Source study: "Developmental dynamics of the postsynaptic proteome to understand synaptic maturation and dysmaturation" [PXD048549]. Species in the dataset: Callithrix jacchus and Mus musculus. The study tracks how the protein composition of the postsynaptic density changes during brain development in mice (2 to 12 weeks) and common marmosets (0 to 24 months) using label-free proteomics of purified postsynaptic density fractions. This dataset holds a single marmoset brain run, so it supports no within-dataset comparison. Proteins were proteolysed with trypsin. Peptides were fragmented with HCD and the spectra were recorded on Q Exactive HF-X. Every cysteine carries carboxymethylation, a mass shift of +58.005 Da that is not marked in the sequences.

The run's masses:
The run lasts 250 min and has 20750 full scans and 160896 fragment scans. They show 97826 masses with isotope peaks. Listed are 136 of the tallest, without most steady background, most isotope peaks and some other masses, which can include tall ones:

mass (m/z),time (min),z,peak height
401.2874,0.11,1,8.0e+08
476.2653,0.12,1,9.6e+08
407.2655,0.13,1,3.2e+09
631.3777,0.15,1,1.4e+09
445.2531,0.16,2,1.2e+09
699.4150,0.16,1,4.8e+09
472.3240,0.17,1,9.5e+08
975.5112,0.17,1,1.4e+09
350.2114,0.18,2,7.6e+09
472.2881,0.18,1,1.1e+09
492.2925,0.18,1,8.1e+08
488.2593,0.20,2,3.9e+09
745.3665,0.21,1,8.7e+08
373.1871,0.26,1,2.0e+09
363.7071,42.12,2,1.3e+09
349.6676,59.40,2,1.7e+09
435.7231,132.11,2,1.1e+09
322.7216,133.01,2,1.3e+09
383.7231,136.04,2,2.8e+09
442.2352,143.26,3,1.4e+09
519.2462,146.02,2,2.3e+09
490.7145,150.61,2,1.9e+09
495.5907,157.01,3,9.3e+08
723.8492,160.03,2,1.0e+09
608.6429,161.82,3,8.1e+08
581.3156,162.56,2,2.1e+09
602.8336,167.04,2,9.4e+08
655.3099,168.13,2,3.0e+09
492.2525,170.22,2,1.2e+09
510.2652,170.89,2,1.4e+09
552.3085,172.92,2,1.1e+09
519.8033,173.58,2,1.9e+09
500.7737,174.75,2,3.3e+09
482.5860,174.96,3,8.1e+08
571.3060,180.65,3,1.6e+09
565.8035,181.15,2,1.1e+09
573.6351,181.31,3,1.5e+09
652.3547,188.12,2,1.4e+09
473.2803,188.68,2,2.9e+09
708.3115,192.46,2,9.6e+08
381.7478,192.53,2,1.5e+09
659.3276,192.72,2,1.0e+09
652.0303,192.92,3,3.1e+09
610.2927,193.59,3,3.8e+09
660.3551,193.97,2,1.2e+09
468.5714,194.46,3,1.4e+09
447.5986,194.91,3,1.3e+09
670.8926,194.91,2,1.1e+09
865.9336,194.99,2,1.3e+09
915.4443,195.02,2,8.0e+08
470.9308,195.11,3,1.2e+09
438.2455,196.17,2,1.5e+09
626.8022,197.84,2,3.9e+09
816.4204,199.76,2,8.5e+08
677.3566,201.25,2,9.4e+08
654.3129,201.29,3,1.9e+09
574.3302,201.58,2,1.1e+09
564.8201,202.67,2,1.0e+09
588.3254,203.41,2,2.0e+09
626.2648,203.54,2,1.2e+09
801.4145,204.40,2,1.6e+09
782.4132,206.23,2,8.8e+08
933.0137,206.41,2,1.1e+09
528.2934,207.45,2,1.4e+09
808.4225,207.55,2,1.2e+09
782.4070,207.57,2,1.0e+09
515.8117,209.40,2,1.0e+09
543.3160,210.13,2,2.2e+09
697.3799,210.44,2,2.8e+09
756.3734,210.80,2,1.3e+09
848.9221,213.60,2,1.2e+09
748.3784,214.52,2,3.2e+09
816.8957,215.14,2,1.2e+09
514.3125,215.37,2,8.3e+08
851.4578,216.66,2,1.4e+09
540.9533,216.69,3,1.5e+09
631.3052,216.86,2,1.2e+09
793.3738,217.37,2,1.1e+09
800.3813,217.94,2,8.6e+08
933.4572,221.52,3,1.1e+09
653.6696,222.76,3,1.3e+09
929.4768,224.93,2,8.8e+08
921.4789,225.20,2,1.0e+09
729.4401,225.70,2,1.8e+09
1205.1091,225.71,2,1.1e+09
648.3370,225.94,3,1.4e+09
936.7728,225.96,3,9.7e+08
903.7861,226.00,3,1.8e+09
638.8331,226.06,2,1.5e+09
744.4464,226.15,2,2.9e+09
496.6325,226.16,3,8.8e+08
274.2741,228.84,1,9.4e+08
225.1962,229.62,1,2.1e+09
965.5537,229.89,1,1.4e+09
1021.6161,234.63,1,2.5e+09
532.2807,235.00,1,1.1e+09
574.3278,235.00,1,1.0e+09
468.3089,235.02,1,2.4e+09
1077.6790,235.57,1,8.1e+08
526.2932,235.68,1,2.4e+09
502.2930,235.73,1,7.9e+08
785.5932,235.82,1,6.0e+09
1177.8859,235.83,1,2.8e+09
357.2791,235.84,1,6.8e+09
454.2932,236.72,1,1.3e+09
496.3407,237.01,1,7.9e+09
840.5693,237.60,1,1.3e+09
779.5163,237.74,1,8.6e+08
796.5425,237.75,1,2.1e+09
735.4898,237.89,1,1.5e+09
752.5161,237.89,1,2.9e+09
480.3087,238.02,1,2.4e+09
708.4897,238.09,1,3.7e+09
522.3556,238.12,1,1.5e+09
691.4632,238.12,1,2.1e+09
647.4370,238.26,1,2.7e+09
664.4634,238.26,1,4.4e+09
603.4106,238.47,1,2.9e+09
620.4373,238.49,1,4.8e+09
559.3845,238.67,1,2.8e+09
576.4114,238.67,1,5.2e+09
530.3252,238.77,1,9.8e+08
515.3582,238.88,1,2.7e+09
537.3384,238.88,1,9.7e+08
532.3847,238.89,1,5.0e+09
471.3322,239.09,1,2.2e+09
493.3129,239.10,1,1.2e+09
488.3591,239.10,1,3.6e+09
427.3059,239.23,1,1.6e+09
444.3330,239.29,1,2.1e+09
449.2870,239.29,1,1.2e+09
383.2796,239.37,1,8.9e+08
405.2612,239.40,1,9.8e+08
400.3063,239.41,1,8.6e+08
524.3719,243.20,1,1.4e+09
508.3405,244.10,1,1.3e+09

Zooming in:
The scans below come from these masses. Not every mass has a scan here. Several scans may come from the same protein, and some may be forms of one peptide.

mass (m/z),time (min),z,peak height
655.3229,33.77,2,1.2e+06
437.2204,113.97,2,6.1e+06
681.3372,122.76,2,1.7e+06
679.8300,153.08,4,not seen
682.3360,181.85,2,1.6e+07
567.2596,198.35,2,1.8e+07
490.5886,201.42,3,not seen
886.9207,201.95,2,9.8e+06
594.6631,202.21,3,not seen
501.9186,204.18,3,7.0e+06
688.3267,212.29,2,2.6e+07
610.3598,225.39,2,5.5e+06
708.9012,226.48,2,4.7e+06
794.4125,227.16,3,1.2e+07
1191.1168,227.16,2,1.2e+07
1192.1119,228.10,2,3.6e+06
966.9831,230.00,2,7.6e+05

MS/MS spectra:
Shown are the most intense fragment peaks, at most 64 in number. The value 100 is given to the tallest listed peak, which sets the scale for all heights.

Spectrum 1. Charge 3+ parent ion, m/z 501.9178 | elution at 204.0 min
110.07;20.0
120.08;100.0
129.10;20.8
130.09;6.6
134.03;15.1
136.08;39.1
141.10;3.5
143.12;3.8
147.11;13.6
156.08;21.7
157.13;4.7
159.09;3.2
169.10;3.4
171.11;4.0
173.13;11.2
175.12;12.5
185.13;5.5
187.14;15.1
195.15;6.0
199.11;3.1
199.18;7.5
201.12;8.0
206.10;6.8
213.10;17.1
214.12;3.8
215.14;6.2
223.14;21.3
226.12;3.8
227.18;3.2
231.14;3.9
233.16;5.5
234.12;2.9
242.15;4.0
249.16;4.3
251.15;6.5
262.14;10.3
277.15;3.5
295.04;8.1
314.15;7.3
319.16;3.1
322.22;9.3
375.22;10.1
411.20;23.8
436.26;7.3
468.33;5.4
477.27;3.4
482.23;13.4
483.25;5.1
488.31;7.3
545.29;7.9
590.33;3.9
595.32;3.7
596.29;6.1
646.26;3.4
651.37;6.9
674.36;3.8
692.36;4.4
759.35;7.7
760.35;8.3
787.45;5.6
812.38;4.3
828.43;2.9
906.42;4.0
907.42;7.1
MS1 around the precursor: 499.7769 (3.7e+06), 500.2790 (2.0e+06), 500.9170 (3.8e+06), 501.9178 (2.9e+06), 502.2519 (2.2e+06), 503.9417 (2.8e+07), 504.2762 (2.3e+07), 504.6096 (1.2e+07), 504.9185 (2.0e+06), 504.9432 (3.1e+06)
Marked peaks:
147.11	y1 +K
262.14	y2 +D
375.22	y3 +L
488.31	y4 +L
651.37	y5 +Y
812.38	y6 +C
545.29	b5
692.36	b6 +F
129.10	y1-H2O
130.09	y1-NH3
674.36	b6-H2O
120.08	immonium F
136.08	immonium Y
Possible sequences:
#1 KTVTDFCYLLDK 99%
Source protein: Protein SCAI (SCAI, F6QKQ8)

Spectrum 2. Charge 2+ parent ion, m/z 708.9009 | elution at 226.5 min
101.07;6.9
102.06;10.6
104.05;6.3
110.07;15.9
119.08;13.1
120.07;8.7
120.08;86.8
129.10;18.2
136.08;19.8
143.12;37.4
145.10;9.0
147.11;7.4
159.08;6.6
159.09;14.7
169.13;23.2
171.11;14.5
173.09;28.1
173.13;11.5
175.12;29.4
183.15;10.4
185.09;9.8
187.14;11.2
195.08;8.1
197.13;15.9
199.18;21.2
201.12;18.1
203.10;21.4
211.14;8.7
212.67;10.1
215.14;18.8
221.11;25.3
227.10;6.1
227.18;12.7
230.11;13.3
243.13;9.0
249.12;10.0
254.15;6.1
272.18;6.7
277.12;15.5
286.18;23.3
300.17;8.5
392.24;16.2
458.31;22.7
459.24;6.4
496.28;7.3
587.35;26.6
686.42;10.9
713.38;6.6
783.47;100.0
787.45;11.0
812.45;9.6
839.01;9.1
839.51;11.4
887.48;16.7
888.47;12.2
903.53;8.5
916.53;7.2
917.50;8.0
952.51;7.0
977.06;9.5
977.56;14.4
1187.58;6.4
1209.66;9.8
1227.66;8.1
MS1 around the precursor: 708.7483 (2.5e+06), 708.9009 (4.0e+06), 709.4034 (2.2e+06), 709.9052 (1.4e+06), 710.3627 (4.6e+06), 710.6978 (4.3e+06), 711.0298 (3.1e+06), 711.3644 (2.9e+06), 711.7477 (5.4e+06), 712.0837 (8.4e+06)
Marked peaks:
120.07	y1 +T
221.11	y2 +T
903.53	y10
173.09	b2 +TA
286.18	b3 +L
713.38	b8
812.45	b9 +V
102.06	y1-H2O
203.10	y2-H2O
587.35	y6-H2O
496.28	b5-H2O
952.51	b11-H2O
145.10	a2
Possible sequences:
#1 TALLDAAGVASLLTT 99%
Source protein: 60 kDa heat shock protein, mitochondrial (HSPD1, U3D4H6)

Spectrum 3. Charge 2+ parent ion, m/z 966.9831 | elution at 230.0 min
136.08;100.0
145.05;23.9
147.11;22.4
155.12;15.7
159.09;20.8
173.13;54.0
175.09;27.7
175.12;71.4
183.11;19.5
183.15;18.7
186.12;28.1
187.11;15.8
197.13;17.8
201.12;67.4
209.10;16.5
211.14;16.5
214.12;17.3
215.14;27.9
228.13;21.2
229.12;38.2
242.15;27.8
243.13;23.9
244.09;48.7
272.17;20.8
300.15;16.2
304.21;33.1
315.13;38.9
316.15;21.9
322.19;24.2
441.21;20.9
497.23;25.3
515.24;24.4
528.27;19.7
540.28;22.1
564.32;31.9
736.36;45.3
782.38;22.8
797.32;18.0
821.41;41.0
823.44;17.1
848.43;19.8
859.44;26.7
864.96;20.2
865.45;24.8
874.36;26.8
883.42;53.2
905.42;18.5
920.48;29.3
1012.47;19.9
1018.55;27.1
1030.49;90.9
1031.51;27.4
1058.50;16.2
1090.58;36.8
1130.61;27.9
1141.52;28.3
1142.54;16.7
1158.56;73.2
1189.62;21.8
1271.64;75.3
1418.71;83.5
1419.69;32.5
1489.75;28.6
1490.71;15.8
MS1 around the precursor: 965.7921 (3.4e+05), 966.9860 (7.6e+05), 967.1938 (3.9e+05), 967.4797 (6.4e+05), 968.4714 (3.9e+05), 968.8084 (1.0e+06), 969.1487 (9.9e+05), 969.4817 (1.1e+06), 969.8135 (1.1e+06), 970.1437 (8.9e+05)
Marked peaks:
175.12	y1 +R
564.32	y4 +EFL
736.36	y6 +GD
883.42	y7 +F
1030.49	y8 +F
1158.56	y9 +Q
1271.64	y10 +L
1418.71	y11 +F
1489.75	y12 +A
201.12	b2 +SI
515.24	b5 +DQA
1141.52	y9-NH3
183.11	b2-H2O
497.23	b5-H2O
173.13	a2
229.12	ID internal
242.15	LQ internal
244.09	DQ internal
315.13	DQA internal
Possible sequences:
#1 SIDQAFLQFFGDEFLR 99%
Source protein: Protein SCAI (SCAI, F6QKQ8)

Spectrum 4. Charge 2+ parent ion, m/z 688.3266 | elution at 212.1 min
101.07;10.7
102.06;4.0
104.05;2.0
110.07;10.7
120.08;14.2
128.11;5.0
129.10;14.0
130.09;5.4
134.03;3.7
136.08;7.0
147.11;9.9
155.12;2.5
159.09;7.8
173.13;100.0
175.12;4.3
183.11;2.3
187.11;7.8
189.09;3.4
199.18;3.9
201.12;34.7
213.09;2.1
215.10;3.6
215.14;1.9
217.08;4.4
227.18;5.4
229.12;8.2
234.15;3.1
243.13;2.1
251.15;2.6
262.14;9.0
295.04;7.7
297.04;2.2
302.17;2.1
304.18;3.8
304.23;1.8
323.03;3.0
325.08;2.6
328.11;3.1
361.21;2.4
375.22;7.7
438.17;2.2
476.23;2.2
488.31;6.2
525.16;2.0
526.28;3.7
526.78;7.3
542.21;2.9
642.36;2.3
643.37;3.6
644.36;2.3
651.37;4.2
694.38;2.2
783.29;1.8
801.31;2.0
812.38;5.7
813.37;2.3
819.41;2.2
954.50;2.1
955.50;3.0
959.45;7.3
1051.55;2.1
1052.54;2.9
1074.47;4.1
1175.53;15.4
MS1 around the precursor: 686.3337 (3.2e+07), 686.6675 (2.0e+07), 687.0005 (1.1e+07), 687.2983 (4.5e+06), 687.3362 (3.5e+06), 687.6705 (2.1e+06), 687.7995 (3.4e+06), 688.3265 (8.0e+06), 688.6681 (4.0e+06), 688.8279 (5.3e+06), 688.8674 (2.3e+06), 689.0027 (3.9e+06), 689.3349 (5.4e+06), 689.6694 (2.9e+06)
Compared with scan 1, the neutral mass is about 128.09 Da lighter. The peaks in common include scan 1's y1, y2, y3, y4, y5 and y6.
Marked peaks:
147.11	y1 +K
262.14	y2 +D
375.22	y3 +L
488.31	y4 +L
651.37	y5 +Y
812.38	y6 +C
959.45	y7 +F
1074.47	y8 +D
1175.53	y9 +T
201.12	b2 +TV
302.17	b3 +T
129.10	y1-H2O
130.09	y1-NH3
183.11	b2-H2O
173.13	a2
189.09	TD-CO internal
199.18	LL-CO internal
217.08	TD internal
227.18	LL internal
229.12	LD internal
325.08	CY internal
438.17	CYL internal
120.08	immonium F
136.08	immonium Y
Possible sequences:
#1 TVTDFCYLLDK 99%
Source protein: Protein SCAI (SCAI, F6QKQ8)

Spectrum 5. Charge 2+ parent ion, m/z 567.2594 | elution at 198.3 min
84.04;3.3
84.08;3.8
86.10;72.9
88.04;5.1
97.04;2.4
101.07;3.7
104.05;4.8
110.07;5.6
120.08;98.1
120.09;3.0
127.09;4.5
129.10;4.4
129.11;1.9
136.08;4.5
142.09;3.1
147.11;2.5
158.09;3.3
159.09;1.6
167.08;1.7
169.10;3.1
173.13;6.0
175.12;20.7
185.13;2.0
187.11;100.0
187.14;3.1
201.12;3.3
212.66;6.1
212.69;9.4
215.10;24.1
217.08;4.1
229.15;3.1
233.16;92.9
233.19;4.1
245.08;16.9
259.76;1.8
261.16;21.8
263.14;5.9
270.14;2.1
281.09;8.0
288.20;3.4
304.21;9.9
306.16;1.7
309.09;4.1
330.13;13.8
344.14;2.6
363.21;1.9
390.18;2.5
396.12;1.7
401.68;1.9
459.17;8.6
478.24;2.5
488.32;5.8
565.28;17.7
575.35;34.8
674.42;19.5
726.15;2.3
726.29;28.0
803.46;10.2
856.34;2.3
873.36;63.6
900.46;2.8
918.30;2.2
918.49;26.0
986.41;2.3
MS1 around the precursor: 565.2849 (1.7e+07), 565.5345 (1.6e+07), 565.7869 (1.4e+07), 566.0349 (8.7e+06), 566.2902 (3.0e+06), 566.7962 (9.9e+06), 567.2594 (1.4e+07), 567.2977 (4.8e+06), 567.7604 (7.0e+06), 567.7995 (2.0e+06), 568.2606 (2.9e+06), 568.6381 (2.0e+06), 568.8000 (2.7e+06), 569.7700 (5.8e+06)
Marked peaks:
175.12	y1 +R
306.16	y2 +M
478.24	y4 +AT
565.28	y5 +S
726.29	y6 +C
873.36	y7 +F
261.16	b2 +FI
158.09	y1-NH3
390.18	y3-NH3
233.16	a2
281.09	FC-CO internal
309.09	FC internal
396.12	FCS internal
86.10	immonium L/I
104.05	immonium M
120.08	immonium F
129.11	immonium R
Possible sequences:
#1 FIFCSATMR 99%
Source protein: Protein SCAI (SCAI, F6QKQ8)
Likely co-fragmented peptide: DVDEVSSLLR, charge 2, m/z 566.80; its peaks: b2 215.10, y2 288.20, b3 330.13, b4 459.17, y4 488.32, y5 575.35, y6 674.42, y7 803.46, y8 918.49

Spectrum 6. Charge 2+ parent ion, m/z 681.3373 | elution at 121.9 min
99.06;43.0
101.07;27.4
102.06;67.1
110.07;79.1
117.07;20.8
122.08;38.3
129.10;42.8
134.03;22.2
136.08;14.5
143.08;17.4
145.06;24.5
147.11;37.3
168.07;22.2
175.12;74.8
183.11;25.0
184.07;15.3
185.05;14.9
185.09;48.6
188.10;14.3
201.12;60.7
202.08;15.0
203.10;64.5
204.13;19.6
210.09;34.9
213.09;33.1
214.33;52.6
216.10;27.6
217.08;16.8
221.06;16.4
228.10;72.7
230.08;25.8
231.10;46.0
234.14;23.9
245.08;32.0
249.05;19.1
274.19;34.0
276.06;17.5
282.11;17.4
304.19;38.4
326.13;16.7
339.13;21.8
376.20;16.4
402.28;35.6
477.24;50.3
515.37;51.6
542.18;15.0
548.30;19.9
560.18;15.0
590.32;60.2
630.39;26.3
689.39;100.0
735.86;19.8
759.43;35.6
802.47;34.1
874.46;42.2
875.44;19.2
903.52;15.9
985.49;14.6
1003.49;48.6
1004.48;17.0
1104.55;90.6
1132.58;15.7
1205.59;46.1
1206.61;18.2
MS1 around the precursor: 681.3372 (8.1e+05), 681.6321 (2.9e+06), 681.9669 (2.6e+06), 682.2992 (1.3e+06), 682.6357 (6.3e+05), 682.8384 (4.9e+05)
Marked peaks:
175.12	y1 +R
376.20	y3 +SN
477.24	y4 +T
590.32	y5 +I
689.39	y6 +V
802.47	y7 +I
903.52	y8 +T
1132.58	y10 +DN
230.08	b2 +ND
542.18	b5-H2O
202.08	a2
Possible sequences:
#1 NDDNTIVITSNR 99%
Source protein: Protein SCAI (SCAI, F6QKQ8)

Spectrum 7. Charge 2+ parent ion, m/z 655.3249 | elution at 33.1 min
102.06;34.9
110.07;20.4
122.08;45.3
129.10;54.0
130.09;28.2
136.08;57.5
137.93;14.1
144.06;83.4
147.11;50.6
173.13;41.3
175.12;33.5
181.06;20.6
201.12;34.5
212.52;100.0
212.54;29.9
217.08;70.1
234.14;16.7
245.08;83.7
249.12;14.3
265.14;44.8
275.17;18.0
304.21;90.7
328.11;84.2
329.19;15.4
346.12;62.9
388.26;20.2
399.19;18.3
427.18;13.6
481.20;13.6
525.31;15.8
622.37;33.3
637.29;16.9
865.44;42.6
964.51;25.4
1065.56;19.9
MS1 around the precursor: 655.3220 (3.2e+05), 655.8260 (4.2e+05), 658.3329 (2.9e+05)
Marked peaks:
147.11	y1 +K
275.17	y2 +Q
388.26	y3 +L
525.31	y4 +H
622.37	y5 +P
865.44	y7 +EN
964.51	y8 +V
1065.56	y9 +T
245.08	b2 +DE
346.12	b3 +T
129.10	y1-H2O
130.09	y1-NH3
328.11	b3-H2O
427.18	b4-H2O
217.08	a2
173.13	TV-CO internal
201.12	TV internal
102.06	immonium E
110.07	immonium H
Possible sequences:
#1 DETVENPHLQK 99%
Source protein: Protein SCAI (SCAI, F6QKQ8)

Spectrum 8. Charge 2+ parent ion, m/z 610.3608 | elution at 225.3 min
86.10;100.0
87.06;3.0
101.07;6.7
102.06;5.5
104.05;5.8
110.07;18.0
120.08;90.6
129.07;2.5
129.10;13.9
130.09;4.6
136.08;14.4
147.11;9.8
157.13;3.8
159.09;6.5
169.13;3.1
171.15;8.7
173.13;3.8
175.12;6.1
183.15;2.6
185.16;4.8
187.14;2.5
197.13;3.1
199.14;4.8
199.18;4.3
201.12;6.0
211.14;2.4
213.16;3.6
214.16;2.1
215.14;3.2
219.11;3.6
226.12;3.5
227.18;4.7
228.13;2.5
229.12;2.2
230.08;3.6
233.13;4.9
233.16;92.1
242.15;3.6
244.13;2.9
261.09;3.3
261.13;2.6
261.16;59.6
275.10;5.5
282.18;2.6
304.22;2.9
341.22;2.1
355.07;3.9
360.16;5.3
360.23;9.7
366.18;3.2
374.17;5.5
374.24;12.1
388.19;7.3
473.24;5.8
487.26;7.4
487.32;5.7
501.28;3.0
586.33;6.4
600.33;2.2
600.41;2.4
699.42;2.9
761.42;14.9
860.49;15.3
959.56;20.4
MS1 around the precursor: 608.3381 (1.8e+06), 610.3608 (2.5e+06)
Marked peaks:
147.11	y1 +K
374.24	y3 +LN
487.32	y4 +L
600.41	y5 +L
761.42	y6 +C
860.49	y7 +V
261.16	b2 +FI
360.23	b3 +V
959.56	b8
129.10	y1-H2O
130.09	y1-NH3
244.13	y2-NH3
233.16	a2
171.15	VV-CO internal
185.16	IV-CO internal
199.14	VV internal
199.18	LL-CO internal
213.16	IV internal
227.18	LL internal
228.13	LN internal
261.09	VC internal
275.10	CL internal
341.22	LLN internal
360.16	VVC internal
374.17	VCL internal
388.19	CLL internal
473.24	IVVC internal
487.26	VCLL internal
501.28	CLLL internal
86.10	immonium L/I
87.06	immonium N
120.08	immonium F
Possible sequences:
#1 FIVVCLLLNK 99%
Source protein: Protein SCAI (SCAI, F6QKQ8)

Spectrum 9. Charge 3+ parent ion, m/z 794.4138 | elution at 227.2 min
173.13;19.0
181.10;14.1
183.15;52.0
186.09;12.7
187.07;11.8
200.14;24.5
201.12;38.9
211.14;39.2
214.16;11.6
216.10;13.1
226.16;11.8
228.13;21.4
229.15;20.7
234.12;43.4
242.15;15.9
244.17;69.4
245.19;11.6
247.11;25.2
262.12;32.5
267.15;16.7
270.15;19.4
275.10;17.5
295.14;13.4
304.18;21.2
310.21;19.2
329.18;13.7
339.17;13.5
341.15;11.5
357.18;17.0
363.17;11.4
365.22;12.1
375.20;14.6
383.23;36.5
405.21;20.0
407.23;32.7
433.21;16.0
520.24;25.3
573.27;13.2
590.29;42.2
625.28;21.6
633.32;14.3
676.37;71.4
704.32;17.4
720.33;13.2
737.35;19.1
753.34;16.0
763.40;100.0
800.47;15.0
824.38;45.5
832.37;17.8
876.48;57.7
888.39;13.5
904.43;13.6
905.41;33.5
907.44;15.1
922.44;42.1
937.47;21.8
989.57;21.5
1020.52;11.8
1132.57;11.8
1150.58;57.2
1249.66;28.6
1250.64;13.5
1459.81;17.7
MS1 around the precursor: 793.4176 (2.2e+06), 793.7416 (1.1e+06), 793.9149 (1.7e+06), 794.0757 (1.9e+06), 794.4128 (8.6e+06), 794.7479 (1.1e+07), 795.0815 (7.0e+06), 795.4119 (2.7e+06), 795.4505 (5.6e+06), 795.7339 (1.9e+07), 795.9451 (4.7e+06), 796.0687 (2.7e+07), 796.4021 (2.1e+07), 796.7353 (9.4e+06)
Marked peaks:
244.17	y2 +PK
407.23	y3 +Y
676.37	y6 +PTA
763.40	y7 +S
876.48	y8 +L
989.57	y9 +L
1150.58	y10 +C
1249.66	y11 +V
1459.81	y13 +PL
262.12	b2 +NF
363.17	b3 +T
590.29	b5 +NL
737.35	b6 +F
922.44	b8 +GQ
1132.57	b10 +PL
226.16	y2-H2O
573.27	b5-NH3
720.33	b6-NH3
904.43	b8-H2O
905.41	b8-NH3
234.12	a2
173.13	LS-CO internal
183.15	PL-CO internal
186.09	GQ internal
200.14	NL-CO internal
201.12	LS internal
211.14	PL internal
216.10	TN internal
228.13	NL internal
247.11	CL-CO internal
270.15	PTA internal
275.10	CL internal
310.21	PLV internal
329.18	TNL internal
357.18	SPTA internal
375.20	NLF internal
433.21	PTAY internal
Possible sequences:
#1 NFTNLFGQPLVCLLSPTAYPK 99%
Source protein: Protein SCAI (SCAI, F6QKQ8)

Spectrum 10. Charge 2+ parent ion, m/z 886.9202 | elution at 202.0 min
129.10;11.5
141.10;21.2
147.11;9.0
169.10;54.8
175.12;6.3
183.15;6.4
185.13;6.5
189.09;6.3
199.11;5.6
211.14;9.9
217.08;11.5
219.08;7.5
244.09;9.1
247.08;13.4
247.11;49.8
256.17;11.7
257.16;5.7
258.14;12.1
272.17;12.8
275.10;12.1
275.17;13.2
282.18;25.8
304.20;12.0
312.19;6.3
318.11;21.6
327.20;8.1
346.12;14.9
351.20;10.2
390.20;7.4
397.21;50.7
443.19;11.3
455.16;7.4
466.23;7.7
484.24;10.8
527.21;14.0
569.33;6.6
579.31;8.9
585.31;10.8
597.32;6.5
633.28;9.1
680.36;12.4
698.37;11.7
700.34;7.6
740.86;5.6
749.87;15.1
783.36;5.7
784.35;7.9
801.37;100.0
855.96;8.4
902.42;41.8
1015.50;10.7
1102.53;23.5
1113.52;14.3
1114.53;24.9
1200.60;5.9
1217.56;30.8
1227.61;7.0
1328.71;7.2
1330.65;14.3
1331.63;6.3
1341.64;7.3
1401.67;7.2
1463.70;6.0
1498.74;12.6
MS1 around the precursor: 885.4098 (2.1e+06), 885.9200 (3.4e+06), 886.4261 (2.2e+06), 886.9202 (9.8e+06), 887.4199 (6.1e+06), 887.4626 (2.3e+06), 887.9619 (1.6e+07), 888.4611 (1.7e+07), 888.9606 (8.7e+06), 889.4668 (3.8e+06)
Marked peaks:
147.11	y1 +K
275.17	y2 +Q
390.20	y3 +D
633.28	y5 +NE
801.37	y7 +PA
902.42	y8 +T
1015.50	y9 +L
1102.53	y10 +S
1217.56	y11 +D
1330.65	y12 +L
1401.67	y13 +A
1498.74	y14 +P
749.87	y14++
275.10	b2 +CI
443.19	b4 +PA
129.10	y1-H2O
257.16	y2-H2O
258.14	y2-NH3
783.36	y7-H2O
784.35	y7-NH3
740.86	y14-H2O++
247.11	a2
141.10	PA-CO internal
169.10	PA internal
183.15	IP-CO internal
185.13	AL internal
199.11	TP internal
211.14	IP internal
244.09	NE internal
282.18	IPA internal
312.19	LTP internal
397.21	PALD internal
484.24	PALDS internal
527.21	PANED internal
597.32	PALDSL internal
Possible sequences:
#1 CIPALDSLTPANEDQK 99%
Source protein: 60 kDa heat shock protein, mitochondrial (HSPD1, U3D4H6)

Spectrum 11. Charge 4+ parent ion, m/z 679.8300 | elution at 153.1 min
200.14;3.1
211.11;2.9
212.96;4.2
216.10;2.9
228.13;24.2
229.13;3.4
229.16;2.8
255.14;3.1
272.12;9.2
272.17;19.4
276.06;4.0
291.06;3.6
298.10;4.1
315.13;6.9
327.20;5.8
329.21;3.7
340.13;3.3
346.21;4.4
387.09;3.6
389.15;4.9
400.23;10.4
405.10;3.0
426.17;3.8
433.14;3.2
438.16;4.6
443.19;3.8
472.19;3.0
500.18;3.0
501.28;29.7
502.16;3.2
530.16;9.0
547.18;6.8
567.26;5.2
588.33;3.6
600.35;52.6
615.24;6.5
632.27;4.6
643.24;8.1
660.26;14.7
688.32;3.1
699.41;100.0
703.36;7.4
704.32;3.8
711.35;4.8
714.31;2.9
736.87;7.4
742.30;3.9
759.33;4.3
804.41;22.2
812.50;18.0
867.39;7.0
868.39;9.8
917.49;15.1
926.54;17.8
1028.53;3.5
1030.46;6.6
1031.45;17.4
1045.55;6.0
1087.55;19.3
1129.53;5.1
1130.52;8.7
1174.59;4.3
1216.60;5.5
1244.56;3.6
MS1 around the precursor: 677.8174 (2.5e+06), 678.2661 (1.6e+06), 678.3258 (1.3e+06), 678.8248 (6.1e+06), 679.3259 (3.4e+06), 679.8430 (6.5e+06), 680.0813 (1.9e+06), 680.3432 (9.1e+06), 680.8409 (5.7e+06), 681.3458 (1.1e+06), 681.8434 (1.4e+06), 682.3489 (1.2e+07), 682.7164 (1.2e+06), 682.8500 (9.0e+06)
Marked peaks:
329.21	y5++
736.87	y13++
711.35	y19+++
472.19	b4
1244.56	b11
1030.46	b19++
340.13	b3-H2O
567.26	b5-H2O
Possible sequences:
#1 EPMNLASQMNKPGMQESADKPTRR 60%
Source protein: Protein SCAI (SCAI, F6QKQ8), if the peptide is right

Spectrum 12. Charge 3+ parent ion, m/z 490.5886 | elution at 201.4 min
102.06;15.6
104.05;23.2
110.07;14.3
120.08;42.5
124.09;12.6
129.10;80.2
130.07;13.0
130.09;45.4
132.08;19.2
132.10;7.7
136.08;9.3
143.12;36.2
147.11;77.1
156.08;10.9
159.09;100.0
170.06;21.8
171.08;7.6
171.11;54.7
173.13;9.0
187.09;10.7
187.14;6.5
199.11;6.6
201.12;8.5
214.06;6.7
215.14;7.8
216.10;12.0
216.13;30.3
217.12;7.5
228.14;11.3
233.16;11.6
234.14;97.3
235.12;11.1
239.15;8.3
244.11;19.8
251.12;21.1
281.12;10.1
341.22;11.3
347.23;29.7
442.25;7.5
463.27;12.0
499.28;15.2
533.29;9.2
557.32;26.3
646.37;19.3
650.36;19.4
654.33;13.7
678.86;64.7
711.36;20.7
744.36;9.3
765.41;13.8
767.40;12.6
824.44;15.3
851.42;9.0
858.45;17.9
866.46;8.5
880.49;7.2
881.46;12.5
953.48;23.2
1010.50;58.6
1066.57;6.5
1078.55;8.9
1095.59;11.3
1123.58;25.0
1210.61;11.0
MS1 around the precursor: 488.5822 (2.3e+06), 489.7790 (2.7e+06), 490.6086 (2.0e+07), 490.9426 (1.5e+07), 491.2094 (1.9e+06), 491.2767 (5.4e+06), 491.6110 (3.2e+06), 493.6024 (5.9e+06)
Marked peaks:
147.11	y1 +K
851.42	y7
1078.55	y10 +GGL
129.10	y1-H2O
130.09	y1-NH3
251.12	a2
228.14	IGG internal
341.22	IGGL internal
104.05	immonium M
120.08	immonium F
159.09	immonium W
Possible sequences:
#1 MFIGGLSWDTSKK 35%
#2 HGPNAPALYSNLSK selected as M+1 10%
More than one peptide fits the precursor and some of the fragments.
Source protein: Heterogeneous nuclear ribonucleoprotein D-like (Hnrnpdl, Q9Z130, Mus musculus), if the peptide is right
Likely co-fragmented peptide: LGWVRPDLGELSK, charge 3, m/z 490.61; its peaks: b2 171.11, y2 234.14, y3 347.23, y5 533.29, y6 646.37, b7 824.44, b10 1123.58

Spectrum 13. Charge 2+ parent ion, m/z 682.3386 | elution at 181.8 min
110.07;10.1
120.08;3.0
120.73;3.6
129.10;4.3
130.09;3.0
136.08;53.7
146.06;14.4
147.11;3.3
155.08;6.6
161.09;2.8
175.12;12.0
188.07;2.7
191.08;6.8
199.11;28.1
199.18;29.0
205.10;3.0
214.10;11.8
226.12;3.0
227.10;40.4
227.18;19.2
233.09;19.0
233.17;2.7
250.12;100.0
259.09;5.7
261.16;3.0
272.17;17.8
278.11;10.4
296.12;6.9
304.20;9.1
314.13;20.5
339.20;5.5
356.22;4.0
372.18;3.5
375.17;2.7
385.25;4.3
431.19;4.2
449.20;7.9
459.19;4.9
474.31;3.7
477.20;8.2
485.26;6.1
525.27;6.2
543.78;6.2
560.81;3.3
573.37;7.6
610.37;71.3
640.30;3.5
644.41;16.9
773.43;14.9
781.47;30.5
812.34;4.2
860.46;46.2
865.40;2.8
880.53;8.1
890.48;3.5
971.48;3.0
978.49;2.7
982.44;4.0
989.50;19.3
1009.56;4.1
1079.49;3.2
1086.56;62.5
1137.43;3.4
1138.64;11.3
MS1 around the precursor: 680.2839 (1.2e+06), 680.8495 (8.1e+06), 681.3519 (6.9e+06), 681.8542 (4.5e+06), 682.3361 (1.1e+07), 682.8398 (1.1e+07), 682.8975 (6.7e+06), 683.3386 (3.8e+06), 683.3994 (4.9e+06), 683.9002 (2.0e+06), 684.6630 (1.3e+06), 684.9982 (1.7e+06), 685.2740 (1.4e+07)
Marked peaks:
175.12	y1 +R
272.17	y2 +P
385.25	y3 +L
610.37	y5 +PQ
773.43	y6 +Y
860.46	y7 +S
989.50	y8 +E
1086.56	y9 +P
543.78	y9++
278.11	b2 +NY
375.17	b3 +P
971.48	y8-H2O
250.12	a2
199.11	PE-CO internal
226.12	PQ internal
227.10	PE internal
296.12	PES-H2O internal
314.13	PES internal
339.20	PQL internal
477.20	YPES internal
136.08	immonium Y
Possible sequences:
#1 NYPESYPQLPR 99%
Source protein: Protein SCAI (SCAI, F6QKQ8)

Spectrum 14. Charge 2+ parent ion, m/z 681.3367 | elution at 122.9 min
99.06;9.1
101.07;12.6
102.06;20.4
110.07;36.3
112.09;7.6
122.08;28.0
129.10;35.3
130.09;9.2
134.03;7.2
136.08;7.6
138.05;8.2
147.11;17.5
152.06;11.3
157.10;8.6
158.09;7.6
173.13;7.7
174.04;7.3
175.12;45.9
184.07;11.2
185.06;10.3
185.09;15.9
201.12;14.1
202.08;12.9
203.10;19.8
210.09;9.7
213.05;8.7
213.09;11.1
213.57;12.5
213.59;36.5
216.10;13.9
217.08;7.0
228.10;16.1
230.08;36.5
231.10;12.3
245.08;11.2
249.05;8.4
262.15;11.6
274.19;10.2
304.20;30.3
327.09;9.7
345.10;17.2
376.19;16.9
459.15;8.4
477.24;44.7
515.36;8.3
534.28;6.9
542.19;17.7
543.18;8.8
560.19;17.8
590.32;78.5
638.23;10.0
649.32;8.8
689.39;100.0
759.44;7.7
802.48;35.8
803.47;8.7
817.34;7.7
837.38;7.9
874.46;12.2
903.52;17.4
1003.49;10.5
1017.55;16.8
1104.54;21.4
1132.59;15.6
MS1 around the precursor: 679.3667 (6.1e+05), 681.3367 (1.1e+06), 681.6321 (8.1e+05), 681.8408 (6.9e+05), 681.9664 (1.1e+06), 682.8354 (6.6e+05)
The same precursor as scan 6. Recurring here: that scan's y1, y3, y4, y5, y6, y7, y8 and y10.
Marked peaks:
175.12	y1 +R
376.19	y3 +SN
477.24	y4 +T
590.32	y5 +I
689.39	y6 +V
802.48	y7 +I
903.52	y8 +T
1017.55	y9 +N
1132.59	y10 +D
230.08	b2 +ND
345.10	b3 +D
459.15	b4 +N
560.19	b5 +T
158.09	y1-NH3
213.05	b2-NH3
327.09	b3-H2O
542.19	b5-H2O
202.08	a2
216.10	NT internal
112.09	immonium R-NH3
Possible sequences:
#1 NDDNTIVITSNR 99%
Source protein: Protein SCAI (SCAI, F6QKQ8)

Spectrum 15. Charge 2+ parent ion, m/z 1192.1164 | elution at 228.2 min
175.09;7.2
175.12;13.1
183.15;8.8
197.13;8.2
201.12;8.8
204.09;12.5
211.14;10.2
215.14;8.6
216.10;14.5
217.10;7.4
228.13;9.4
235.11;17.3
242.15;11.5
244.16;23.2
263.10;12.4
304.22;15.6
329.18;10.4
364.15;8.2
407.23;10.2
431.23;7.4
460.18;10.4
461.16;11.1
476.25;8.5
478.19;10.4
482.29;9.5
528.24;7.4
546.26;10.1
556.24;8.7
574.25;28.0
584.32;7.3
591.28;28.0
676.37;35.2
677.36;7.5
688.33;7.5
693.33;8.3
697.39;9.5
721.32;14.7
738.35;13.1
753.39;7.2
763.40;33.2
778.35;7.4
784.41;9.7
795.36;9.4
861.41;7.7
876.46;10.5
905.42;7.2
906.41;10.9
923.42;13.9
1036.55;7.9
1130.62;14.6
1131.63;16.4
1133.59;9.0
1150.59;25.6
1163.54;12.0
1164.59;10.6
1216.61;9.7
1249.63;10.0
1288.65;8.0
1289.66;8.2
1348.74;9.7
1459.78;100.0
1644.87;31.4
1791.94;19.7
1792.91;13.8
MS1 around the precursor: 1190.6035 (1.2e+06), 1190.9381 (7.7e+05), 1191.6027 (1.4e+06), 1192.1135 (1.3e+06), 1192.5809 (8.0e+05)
Marked peaks:
244.16	y2 +PK
407.23	y3 +Y
676.37	y6 +PTA
763.40	y7 +S
1150.59	y10 +CLL
1249.63	y11 +V
1459.78	y13 +PL
1644.87	y15 +GQ
1791.94	y16 +F
263.10	b2 +N(deam)F
364.15	b3 +T
478.19	b4 +N
591.28	b5 +L
738.35	b6 +F
795.36	b7 +G
923.42	b8 +Q
460.18	b4-H2O
461.16	b4-NH3
574.25	b5-NH3
721.32	b6-NH3
778.35	b7-NH3
905.42	b8-H2O
906.41	b8-NH3
235.11	a2
183.15	PL-CO internal
201.12	LS internal
211.14	PL internal
216.10	TN internal
228.13	NL internal
329.18	TNL internal
476.25	FTNL internal
Possible sequences:
#1 N(deam)FTNLFGQPLVCLLSPTAYPK selected as M+1 90%
Source protein: Protein SCAI (SCAI, F6QKQ8)

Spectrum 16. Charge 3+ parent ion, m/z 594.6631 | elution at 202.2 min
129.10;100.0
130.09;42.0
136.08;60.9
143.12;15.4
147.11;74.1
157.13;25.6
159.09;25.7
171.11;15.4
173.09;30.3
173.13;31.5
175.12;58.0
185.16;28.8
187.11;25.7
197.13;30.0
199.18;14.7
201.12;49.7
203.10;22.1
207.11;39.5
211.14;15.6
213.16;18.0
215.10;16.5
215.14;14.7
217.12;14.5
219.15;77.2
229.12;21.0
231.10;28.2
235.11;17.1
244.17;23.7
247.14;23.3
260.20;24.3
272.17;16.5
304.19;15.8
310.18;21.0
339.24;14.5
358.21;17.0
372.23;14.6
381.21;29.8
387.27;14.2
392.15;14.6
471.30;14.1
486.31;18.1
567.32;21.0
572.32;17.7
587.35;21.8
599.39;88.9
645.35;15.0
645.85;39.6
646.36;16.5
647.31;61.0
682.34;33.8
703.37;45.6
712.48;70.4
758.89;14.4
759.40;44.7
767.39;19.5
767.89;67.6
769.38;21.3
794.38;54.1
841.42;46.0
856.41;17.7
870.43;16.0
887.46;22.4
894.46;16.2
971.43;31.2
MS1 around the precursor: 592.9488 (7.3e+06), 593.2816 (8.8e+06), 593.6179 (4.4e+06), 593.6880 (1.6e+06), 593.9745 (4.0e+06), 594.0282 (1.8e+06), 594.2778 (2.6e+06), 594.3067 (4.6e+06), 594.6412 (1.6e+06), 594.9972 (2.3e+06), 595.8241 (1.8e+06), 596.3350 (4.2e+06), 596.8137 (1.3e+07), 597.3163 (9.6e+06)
Marked peaks:
147.11	y1 +K
310.18	y2 +Y
381.21	y3 +A
567.32	y5 +SV
682.34	y6 +N(deam)
769.38	y7 +S
856.41	y8 +S
971.43	y9 +D
339.24	b3 +KPL
486.31	b4 +F
599.39	b5 +I
712.48	b6 +I
129.10	y1-H2O
130.09	y1-NH3
358.21	PLF internal
471.30	PLFI internal
136.08	immonium Y
Possible sequences:
#1 KPLFIIVDSSN(deam)SVAYK 99%
Source protein: Protein SCAI (SCAI, F6QKQ8)

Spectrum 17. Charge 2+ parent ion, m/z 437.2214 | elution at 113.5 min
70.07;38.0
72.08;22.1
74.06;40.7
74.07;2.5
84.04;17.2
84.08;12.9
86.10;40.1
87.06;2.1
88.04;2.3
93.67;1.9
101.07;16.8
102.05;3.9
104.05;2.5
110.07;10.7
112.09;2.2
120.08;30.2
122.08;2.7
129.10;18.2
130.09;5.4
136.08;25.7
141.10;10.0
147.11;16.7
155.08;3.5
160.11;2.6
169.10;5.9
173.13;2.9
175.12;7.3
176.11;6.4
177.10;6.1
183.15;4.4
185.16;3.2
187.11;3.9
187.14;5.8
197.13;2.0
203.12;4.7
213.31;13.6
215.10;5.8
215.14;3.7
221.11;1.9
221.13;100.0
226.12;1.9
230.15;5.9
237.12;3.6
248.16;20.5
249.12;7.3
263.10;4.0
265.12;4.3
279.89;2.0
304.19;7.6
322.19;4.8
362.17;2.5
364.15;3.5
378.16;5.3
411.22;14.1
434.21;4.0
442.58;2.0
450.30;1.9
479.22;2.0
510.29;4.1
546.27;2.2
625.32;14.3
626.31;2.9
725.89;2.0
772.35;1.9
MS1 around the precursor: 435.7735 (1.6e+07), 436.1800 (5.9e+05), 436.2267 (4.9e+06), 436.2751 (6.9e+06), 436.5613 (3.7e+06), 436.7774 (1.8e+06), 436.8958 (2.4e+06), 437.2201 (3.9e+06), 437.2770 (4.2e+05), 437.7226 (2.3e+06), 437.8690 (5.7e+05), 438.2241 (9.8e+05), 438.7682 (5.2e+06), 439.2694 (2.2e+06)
Marked peaks:
147.11	y1 +K
248.16	y2 +T
411.22	y3 +Y
510.29	y4 +V
625.32	y5 +D
249.12	b2 +TF
364.15	b3 +D
129.10	y1-H2O
130.09	y1-NH3
230.15	y2-H2O
74.06	a1
221.13	a2
187.11	DV-CO internal
215.10	DV internal
237.12	YT-CO internal
263.10	FD internal
265.12	YT internal
362.17	FDV internal
378.16	DVY internal
72.08	immonium V
84.08	immonium K-NH3
88.04	immonium D
120.08	immonium F
136.08	immonium Y
Possible sequences:
#1 TFDVYTK 99%
Source protein: Protein SCAI (SCAI, F6QKQ8)

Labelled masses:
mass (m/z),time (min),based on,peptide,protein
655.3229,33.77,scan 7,DETVENPHLQK,SCAI
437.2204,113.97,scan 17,TFDVYTK,SCAI
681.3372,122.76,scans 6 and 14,NDDNTIVITSNR,SCAI
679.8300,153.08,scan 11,EPMNLASQMNKPGMQESADKPTRR (uncertain),"SCAI, if the peptide is right"
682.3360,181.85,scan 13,NYPESYPQLPR,SCAI
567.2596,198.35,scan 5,FIFCSATMR,SCAI
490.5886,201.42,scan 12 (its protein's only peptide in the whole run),MFIGGLSWDTSKK (only a guess),"Hnrnpdl, if the peptide is right (rests on one peptide)"
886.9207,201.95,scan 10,CIPALDSLTPANEDQK,HSPD1
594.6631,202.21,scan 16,KPLFIIVDSSN(deam)SVAYK,SCAI
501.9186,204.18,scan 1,KTVTDFCYLLDK,SCAI
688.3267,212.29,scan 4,TVTDFCYLLDK,SCAI
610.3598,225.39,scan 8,FIVVCLLLNK,SCAI
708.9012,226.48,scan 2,TALLDAAGVASLLTT,HSPD1
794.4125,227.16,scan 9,NFTNLFGQPLVCLLSPTAYPK,SCAI
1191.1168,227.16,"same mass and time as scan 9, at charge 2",NFTNLFGQPLVCLLSPTAYPK,SCAI
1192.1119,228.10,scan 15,N(deam)FTNLFGQPLVCLLSPTAYPK selected as M+1,SCAI
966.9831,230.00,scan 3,SIDQAFLQFFGDEFLR,SCAI

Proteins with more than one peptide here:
- Scans 1, 3, 4, 5, 6, 7, 8, 9, 13, 14, 15, 16 and 17: 11 peptides of Protein SCAI (SCAI, F6QKQ8). These scans cover residues 78-89, 115-121, 206-215, 265-276, 448-484, 544-559, 565-573 and 583-604 of its 627 residues. Scan 11 may belong here too.
- Scans 2 and 10: 2 peptides of 60 kDa heat shock protein, mitochondrial (HSPD1, U3D4H6). These scans cover residues 447-462 and 527-541 of its 573 residues.